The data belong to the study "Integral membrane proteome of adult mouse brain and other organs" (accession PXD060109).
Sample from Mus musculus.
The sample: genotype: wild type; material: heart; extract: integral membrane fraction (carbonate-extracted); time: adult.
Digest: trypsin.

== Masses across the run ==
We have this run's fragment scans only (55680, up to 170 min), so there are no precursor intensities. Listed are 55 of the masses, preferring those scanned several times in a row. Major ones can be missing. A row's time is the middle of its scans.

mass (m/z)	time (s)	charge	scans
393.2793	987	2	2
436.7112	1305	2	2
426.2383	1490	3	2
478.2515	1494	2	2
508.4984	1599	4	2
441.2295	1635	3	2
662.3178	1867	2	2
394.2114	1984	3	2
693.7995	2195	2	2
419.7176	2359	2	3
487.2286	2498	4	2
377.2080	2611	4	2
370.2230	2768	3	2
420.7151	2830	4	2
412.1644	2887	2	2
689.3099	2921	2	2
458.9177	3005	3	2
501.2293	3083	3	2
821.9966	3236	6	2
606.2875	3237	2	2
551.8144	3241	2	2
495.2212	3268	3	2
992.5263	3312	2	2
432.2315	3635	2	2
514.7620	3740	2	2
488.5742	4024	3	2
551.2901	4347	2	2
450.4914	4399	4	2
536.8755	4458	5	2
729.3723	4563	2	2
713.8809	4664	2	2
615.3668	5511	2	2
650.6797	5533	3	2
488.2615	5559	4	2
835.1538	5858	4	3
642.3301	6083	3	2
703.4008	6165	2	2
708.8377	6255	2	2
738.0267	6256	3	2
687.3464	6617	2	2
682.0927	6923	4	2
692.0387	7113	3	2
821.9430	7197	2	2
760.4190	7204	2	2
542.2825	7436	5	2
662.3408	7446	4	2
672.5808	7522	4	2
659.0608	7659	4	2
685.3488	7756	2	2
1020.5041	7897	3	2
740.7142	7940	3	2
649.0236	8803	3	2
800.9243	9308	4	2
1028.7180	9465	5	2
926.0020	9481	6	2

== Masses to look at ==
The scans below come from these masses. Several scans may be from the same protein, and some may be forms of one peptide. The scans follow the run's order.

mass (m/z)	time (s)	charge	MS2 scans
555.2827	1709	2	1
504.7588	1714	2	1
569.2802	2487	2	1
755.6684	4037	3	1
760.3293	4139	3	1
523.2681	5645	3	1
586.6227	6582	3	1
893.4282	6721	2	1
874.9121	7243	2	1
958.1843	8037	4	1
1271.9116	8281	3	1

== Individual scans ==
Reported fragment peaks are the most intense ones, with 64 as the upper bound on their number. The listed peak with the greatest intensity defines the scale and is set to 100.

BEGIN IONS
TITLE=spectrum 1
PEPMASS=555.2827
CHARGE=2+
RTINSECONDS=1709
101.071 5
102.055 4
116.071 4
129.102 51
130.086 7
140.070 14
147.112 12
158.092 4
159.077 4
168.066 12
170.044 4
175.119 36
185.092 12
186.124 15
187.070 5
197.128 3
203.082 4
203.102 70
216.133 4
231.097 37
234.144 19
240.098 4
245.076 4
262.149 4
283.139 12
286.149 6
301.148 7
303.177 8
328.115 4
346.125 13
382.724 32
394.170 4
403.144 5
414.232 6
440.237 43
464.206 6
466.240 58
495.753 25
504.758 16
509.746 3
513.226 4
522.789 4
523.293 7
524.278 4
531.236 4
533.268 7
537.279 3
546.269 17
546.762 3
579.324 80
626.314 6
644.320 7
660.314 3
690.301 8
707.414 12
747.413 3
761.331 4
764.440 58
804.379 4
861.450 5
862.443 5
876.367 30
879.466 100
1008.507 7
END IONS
Identified fragments:
imm(Q): 101.071
imm(E): 102.055
y1-NH3+: 158.092
y1+: 175.119
int(GK): 186.124
a2+: 203.102
b2+: 231.097
int(ED): 245.076
y2-NH3+: 286.149
int(DGK): 301.148
y2+: 303.177
b3-H2O+: 328.115
b3+: 346.125
y6++: 382.724
b4+: 403.144
int(DGKI): 414.232
y7++: 440.237
y3+: 466.240
y8-H2O++: 495.753
y8++: 504.758
b5-H2O+: 513.226
b5+: 531.236
y4+: 579.324
b6-H2O+: 626.314
b6+: 644.320
y5+: 707.414
y6-NH3+: 747.413
y6+: 764.440
y7-H2O+: 861.450
y7-NH3+: 862.443
y7+: 879.466
y8+: 1008.507
Rank 1: TEDGKIYQR, probability 0.99

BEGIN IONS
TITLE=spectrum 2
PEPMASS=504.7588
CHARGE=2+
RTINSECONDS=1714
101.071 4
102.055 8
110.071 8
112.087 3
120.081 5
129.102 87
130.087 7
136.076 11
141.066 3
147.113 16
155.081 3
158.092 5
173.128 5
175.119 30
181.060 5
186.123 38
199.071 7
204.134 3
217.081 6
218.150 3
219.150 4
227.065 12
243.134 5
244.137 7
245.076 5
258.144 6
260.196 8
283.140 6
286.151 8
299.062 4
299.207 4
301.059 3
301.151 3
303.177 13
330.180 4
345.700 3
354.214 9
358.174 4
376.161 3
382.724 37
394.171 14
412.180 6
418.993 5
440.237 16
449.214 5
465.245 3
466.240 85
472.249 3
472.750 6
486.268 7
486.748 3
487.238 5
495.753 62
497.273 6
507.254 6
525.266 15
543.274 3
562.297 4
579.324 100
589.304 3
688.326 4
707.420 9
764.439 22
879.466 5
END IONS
Compared with scan 1, this peptide measures about 101.05 Da lighter. Shared peaks include scan 1's y2+, y3+, y4+, y5+, y6+, y6++, y7+ and y7++. Shifted by that mass: scan 1's b3+ to 245.076 (b2+ here), b6+ to 543.274 (b5+ here).
Identified fragments:
imm(Q): 101.071
a1+: 102.055
imm(R-NH3): 112.087
imm(Y): 136.076
y1-NH3+: 158.092
y1+: 175.119
int(GK): 186.123
a2+: 217.081
b2-H2O+: 227.065
b2+: 245.076
y2-NH3+: 286.151
int(GKI): 299.207
int(DGK): 301.151
y2+: 303.177
y5-NH3++: 345.700
y5++: 354.214
y6++: 382.724
b4-H2O+: 412.180
y7++: 440.237
y3-NH3+: 449.214
y3+: 466.240
parent-H2O++: 495.753
b5-H2O+: 525.266
b5+: 543.274
y4-NH3+: 562.297
y4+: 579.324
b6-H2O+: 688.326
y5+: 707.420
y6+: 764.439
y7+: 879.466
Rank 1: EDGKIYQR, probability 0.99

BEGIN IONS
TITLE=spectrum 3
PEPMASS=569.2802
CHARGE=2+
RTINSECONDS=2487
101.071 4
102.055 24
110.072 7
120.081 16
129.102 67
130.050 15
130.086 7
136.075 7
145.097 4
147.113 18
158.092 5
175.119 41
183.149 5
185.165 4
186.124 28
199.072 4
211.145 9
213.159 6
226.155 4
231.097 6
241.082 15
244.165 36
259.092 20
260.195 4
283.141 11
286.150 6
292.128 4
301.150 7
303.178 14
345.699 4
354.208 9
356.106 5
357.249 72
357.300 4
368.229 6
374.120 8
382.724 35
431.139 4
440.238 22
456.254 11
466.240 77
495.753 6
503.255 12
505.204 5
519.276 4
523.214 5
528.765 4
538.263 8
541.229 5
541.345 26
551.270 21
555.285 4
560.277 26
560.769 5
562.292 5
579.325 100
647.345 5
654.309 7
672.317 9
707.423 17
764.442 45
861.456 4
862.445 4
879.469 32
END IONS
Against scan 1, this peptide measures about 28.00 Da heavier. The peaks in common include scan 1's y2+, y3+, y4+, y5+, y6+, y6++, y7+ and y7++. Shifted by that mass: that scan's b2+ to 259.092, b3+ to 374.120, b4+ to 431.139, b6+ to 672.317.
Identified fragments:
imm(Q): 101.071
a1+: 102.055
b1+: 130.050
imm(Y): 136.075
y1-NH3+: 158.092
y1+: 175.119
int(GK): 186.124
a2+: 231.097
b2-H2O+: 241.082
b2+: 259.092
y2-NH3+: 286.150
int(YQ): 292.128
int(DGK): 301.150
y2+: 303.178
y5-NH3++: 345.699
b3-H2O+: 356.106
b3+: 374.120
y6++: 382.724
b4+: 431.139
y7++: 440.238
y3+: 466.240
y8-H2O++: 495.753
b5-H2O+: 541.229
parent-H2O++: 560.277
parent-NH3++: 560.769
y4+: 579.325
b6-H2O+: 654.309
b6+: 672.317
y5+: 707.423
y6+: 764.442
y7-H2O+: 861.456
y7-NH3+: 862.445
y7+: 879.469
Rank 1: [Formyl]-TEDGKIYQR, probability 0.85; or T[Formyl]EDGKIYQR, probability 0.05

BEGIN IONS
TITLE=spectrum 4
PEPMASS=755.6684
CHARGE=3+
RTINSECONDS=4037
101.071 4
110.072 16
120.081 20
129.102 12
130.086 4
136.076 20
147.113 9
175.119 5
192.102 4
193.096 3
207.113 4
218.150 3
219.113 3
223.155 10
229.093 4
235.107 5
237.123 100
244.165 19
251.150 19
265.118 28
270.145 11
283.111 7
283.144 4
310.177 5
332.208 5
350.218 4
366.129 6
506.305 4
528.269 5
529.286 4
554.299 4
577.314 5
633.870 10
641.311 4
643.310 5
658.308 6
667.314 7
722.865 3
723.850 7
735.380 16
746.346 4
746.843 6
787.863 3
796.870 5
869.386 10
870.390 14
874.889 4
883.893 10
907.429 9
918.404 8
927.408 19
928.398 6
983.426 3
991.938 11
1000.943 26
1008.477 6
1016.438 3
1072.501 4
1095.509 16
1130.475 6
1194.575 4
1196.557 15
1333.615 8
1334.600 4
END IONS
Identified fragments:
imm(H): 110.072
imm(F): 120.081
imm(Y): 136.076
y1+: 175.119
int(FS-CO): 207.113
int(FS): 235.107
a2+: 237.123
b2+: 265.118
y5+: 577.314
y13-H2O++: 658.308
y13++: 667.314
y7+: 735.380
y15++: 746.346
y15++ iso1: 746.843
y16-H2O++: 787.863
y16++: 796.870
y17-H2O++: 874.889
y17++: 883.893
y9+: 907.429
y18-H2O++: 918.404
y18++: 927.408
y19-H2O++: 991.938
y19++: 1000.943
y10+: 1008.477
y11+: 1095.509
y12+: 1196.557
y13+: 1333.615
Rank 1: TYFSC[Propionamide]TSAHTSTGDGTAMVTR, probability 0.90

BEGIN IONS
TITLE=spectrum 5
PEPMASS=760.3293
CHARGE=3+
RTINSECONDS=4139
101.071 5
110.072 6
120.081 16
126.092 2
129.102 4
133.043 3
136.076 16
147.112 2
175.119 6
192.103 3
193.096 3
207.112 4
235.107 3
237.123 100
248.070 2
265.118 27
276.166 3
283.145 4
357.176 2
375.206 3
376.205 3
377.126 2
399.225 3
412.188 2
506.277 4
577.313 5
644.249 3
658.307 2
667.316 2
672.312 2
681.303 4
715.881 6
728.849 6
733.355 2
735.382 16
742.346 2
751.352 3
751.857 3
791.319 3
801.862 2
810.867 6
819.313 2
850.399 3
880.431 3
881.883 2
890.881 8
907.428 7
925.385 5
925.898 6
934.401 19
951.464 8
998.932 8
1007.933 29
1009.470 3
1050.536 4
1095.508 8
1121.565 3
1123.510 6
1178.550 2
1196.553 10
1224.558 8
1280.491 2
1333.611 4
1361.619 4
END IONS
Identified fragments:
imm(H): 110.072
imm(F): 120.081
imm(C(cam)): 133.043
imm(Y): 136.076
y1+: 175.119
int(FS-CO): 207.112
int(FS): 235.107
a2+: 237.123
int(SC[Carbamidomethyl]): 248.070
b2+: 265.118
y2+: 276.166
b3+: 412.188
y4+: 506.277
y5+: 577.313
y13-H2O++: 658.307
y13++: 667.316
y7+: 735.382
y16-H2O++: 801.862
y16++: 810.867
y8+: 850.399
y17-H2O++: 881.883
y17++: 890.881
y9+: 907.428
y18-H2O++: 925.385
y18++: 934.401
y19-H2O++: 998.932
y19++: 1007.933
y11+: 1095.508
y12-H2O+: 1178.550
y12+: 1196.553
y13+: 1333.611
Rank 1: TYFSC[Carbamidomethyl]TS[Formyl]AHTSTGDGTAMVTR, probability 0.45; or TYFSC[Carbamidomethyl]T[Formyl]SAHTSTGDGTAMVTR, probability 0.25; or TYFSC[Carbamidomethyl]TSAHTS[Formyl]TGDGTAMVTR, probability 0.05

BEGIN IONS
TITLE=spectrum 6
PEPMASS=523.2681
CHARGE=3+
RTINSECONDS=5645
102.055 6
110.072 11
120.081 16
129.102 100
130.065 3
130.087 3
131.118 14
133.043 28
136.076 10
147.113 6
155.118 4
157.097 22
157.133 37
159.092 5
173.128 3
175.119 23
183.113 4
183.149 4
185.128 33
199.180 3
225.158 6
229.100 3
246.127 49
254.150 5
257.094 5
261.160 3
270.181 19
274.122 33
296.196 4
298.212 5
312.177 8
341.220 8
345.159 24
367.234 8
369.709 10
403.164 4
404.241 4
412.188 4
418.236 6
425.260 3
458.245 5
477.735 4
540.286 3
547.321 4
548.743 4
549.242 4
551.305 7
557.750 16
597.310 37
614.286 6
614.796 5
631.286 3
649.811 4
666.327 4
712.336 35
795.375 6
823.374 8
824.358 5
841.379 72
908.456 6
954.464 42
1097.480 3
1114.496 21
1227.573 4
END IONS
Identified fragments:
imm(E): 102.055
imm(H): 110.072
a2+: 129.102
imm(C(cam)): 133.043
b2+: 157.097
int(IA-CO): 157.133
y1+: 175.119
int(IA): 185.128
int(LC[Carbamidomethyl]-CO): 246.127
b3+: 270.181
int(LC[Carbamidomethyl]): 274.122
int(IAL): 298.212
y2+: 312.177
b4+: 341.220
int(ALC[Carbamidomethyl]): 345.159
int(C[Carbamidomethyl]IE): 403.164
y7-H2O++: 412.188
y3+: 425.260
int(IALC[Carbamidomethyl]): 458.245
y8++: 477.735
y4+: 540.286
y9-H2O++: 548.743
y9-NH3++: 549.242
y9++: 557.750
y5+: 597.310
y11++: 649.811
y6+: 712.336
y7-H2O+: 823.374
y7-NH3+: 824.358
y7+: 841.379
y8+: 954.464
y9+: 1114.496
y10+: 1227.573
Rank 1: GVIALC[Carbamidomethyl]IEDGS[Formyl]IHR, probability 0.90

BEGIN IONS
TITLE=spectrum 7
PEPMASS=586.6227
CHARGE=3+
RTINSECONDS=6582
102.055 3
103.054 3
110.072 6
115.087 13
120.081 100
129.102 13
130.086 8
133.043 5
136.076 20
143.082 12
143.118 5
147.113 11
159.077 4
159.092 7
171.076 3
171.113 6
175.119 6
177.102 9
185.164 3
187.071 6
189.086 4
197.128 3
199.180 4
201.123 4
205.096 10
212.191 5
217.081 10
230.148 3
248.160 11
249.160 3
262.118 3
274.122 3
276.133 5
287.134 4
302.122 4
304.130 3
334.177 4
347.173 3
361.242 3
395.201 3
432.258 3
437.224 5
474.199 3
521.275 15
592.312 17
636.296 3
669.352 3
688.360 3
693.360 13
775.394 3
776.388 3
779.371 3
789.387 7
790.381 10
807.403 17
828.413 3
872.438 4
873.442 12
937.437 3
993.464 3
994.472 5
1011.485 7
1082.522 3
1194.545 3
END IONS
Identified fragments:
imm(E): 102.055
a2+: 115.087
imm(F): 120.081
y1-H2O+: 129.102
y1-NH3+: 130.086
imm(C(cam)): 133.043
b2+: 143.082
int(GL-CO): 143.118
y1+: 147.113
int(GL): 171.113
int(FG-CO): 177.102
int(SE-CO): 189.086
int(LS): 201.123
int(FG): 205.096
int(SE): 217.081
y2-H2O+: 230.148
y2+: 248.160
int(FN): 262.118
int(C[Carbamidomethyl]L): 274.122
int(AFG): 276.133
int(NTA): 287.134
b4+: 347.173
y3+: 361.242
y7-H2O++: 395.201
y4+: 521.275
y5+: 592.312
y6+: 693.360
y7-H2O+: 789.387
y7-NH3+: 790.381
y7+: 807.403
y8-NH3+: 937.437
y9-NH3+: 994.472
y9+: 1011.485
y10+: 1082.522
y11-NH3+: 1194.545
Rank 1: AAFGLSEAGFNTAC[Carbamidomethyl]LTK, probability 0.99

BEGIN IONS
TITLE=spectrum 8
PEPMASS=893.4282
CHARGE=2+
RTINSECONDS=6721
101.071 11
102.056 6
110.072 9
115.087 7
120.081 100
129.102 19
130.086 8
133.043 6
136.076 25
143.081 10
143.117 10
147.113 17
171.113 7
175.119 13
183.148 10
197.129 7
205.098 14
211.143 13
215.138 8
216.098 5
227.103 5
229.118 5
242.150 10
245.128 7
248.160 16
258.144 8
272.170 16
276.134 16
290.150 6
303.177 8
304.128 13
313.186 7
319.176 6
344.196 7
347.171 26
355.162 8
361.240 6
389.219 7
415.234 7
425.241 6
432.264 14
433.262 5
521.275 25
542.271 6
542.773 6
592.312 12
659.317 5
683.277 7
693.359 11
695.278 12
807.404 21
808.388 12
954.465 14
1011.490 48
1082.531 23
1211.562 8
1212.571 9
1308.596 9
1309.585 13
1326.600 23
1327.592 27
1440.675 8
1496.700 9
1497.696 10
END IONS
Against scan 7, this peptide measures about 28.00 Da heavier. The peaks in common include scan 7's y2+, y3+, y4+, y5+, y6+, y7+, y9+ and y10+.
Identified fragments:
imm(E): 102.056
a2+: 115.087
imm(F): 120.081
y1-H2O+: 129.102
y1-NH3+: 130.086
imm(C(cam)): 133.043
b2+: 143.081
int(GL-CO): 143.117
y1+: 147.113
int(GL): 171.113
int(LT-H2O): 197.129
int(FG): 205.098
int(LT): 215.138
int(NT): 216.098
int(LS[Formyl]): 229.118
y2+: 248.160
int(AFG): 276.134
b3+: 290.150
a4+: 319.176
b4+: 347.171
y3+: 361.240
int(AFGL): 389.219
y4+: 521.275
y5+: 592.312
y6+: 693.359
y7+: 807.404
y8+: 954.465
y9+: 1011.490
y10+: 1082.531
y11+: 1211.562
y11+ iso1: 1212.571
y12-H2O+: 1308.596
y12-NH3+: 1309.585
y12+: 1326.600
y14+: 1496.700
y14+ iso1: 1497.696
Rank 1: AAFGLS[Formyl]EAGFNTAC[Carbamidomethyl]LTK, probability 0.90

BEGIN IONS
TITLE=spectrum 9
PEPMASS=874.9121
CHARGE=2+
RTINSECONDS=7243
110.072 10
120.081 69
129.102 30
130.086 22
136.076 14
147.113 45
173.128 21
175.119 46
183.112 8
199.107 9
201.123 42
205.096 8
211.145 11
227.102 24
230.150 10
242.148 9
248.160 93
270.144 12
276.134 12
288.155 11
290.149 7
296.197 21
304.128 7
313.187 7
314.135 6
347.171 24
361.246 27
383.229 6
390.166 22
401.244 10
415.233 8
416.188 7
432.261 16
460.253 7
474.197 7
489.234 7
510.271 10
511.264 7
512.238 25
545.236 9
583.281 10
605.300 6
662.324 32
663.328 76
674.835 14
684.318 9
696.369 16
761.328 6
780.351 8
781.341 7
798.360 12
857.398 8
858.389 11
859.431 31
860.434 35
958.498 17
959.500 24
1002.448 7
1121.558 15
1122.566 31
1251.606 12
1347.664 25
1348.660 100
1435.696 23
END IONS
Compared with scan 7, the neutral mass is about 9.04 Da lighter. The peaks in common include scan 7's b4+, y1+, y2+ and y3+. Moved by the same mass: that scan's y4+ to 512.238, y5+ to 583.281, y6+ to 684.318, y7+ to 798.360, y9+ to 1002.448.
Identified fragments:
imm(F): 120.081
y1-H2O+: 129.102
y1-NH3+: 130.086
y1+: 147.113
y2-H2O+: 230.150
y2+: 248.160
int(AFG): 276.134
b3+: 290.149
b4+: 347.171
y3+: 361.246
a5+: 432.261
b5+: 460.253
y4+: 512.238
y5+: 583.281
y6+: 684.318
y7-H2O+: 780.351
y7-NH3+: 781.341
y7+: 798.360
y9+: 1002.448
Rank 1: AAFGLSEAGFNTAC[Trioxidation]LTK, probability 0.90

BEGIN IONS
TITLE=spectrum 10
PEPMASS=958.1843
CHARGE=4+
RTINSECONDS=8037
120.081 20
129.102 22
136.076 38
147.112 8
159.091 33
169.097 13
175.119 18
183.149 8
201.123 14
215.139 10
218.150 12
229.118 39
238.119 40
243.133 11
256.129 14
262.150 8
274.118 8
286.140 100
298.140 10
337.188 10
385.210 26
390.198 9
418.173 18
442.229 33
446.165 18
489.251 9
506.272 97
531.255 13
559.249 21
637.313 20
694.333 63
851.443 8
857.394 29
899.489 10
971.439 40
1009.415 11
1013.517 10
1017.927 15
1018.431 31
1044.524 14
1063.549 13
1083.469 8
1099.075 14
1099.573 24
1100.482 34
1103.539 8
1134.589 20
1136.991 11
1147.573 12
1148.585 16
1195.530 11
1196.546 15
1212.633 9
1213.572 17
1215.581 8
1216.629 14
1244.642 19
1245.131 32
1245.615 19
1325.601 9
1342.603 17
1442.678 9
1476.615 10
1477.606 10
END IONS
Identified fragments:
imm(F): 120.081
imm(Y): 136.076
imm(W): 159.091
int(AP): 169.097
y1+: 175.119
int(VE-CO): 201.123
int(EL-CO): 215.139
int(VE): 229.118
int(PAS-H2O): 238.119
int(EL): 243.133
int(PAS): 256.129
y2+: 262.150
int(LGD): 286.140
a4+: 418.173
b4+: 446.165
y4-NH3+: 489.251
y4+: 506.272
a5+: 531.255
b5+: 559.249
y5+: 637.313
y6+: 694.333
y7+: 857.394
y8+: 971.439
b18-NH3++: 1009.415
b18++: 1017.927
b18++ iso1: 1018.431
y9+: 1100.482
y10-NH3+: 1196.546
y10+: 1213.572
y11+: 1342.603
Rank 1: GSDWLGDQDAIHYM[Oxidation]TEQAPASVVELENYGMPFSR, probability 0.90

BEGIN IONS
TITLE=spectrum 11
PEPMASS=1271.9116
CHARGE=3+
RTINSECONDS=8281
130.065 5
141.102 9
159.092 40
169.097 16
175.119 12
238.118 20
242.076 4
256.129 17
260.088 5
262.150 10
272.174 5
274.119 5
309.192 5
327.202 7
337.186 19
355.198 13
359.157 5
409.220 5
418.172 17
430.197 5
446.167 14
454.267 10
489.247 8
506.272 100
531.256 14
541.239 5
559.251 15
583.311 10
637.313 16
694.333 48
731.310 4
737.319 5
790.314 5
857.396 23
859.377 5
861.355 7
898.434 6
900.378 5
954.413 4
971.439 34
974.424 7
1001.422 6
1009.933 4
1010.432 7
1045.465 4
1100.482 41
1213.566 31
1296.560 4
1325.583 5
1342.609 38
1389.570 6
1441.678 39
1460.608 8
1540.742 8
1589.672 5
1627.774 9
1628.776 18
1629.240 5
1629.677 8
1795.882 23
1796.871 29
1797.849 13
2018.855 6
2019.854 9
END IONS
Against scan 10, this peptide measures about 16.00 Da lighter. Shared peaks include that scan's y4+, y5+, y6+, y7+, y8+, y9+, y10+ and y11+. Shifted by that mass, divided by the ion's charge: that scan's b18++ to 1009.933.
Identified fragments:
int(AP-CO): 141.102
imm(W): 159.092
int(AP): 169.097
y1+: 175.119
int(PAS-H2O): 238.118
b3-H2O+: 242.076
int(PAS): 256.129
b3+: 260.088
y2+: 262.150
int(PASV): 355.198
int(TEQ): 359.157
y3+: 409.220
a4+: 418.172
b4+: 446.167
int(PASVV): 454.267
y4-NH3+: 489.247
y4+: 506.272
a5+: 531.256
b5-H2O+: 541.239
b5+: 559.251
int(PASVVE): 583.311
y5+: 637.313
y6+: 694.333
y7+: 857.396
y16++: 898.434
y8-NH3+: 954.413
y8+: 971.439
b18-NH3++: 1001.422
b18++: 1009.933
b18++ iso1: 1010.432
y9+: 1100.482
y10+: 1213.566
y11-NH3+: 1325.583
y11+: 1342.609
y12+: 1441.678
y13+: 1540.742
b14+: 1589.672
y14+: 1627.774
y14+ iso1: 1628.776
y16+: 1795.882
y16+ iso1: 1796.871
b18+: 2018.855
b18+ iso1: 2019.854
Rank 1: GSDWLGDQDAIHYMTEQAPASVVELENYGMPFSR, probability 0.99

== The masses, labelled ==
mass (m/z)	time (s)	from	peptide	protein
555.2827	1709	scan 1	TEDGKIYQR	Sdha
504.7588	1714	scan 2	EDGKIYQR	Sdha
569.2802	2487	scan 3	[Formyl]-TEDGKIYQR (site uncertain)	Sdha
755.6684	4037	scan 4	TYFSC[Propionamide]TSAHTSTGDGTAMVTR	Sdha
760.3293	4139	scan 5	TYFSC[Carbamidomethyl]TS[Formyl]AHTSTGDGTAMVTR (only a guess)	Sdha, if the peptide is right
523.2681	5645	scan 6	GVIALC[Carbamidomethyl]IEDGS[Formyl]IHR	Sdha
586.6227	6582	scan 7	AAFGLSEAGFNTAC[Carbamidomethyl]LTK	Sdha
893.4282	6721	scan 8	AAFGLS[Formyl]EAGFNTAC[Carbamidomethyl]LTK	Sdha
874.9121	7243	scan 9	AAFGLSEAGFNTAC[Trioxidation]LTK	Sdha
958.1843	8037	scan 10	GSDWLGDQDAIHYM[Oxidation]TEQAPASVVELENYGMPFSR	Sdha
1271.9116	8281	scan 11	GSDWLGDQDAIHYMTEQAPASVVELENYGMPFSR	Sdha

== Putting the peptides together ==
- Scans 1, 2, 3, 4, 6, 7, 8, 9, 10 and 11: 6 peptides of Succinate dehydrogenase [ubiquinone] flavoprotein subunit, mitochondrial (Sdha, Q8K2B3). These scans cover residues 76-92, 129-171, 233-246 and 262-282 of its 664 residues. Scan 5 may belong here too.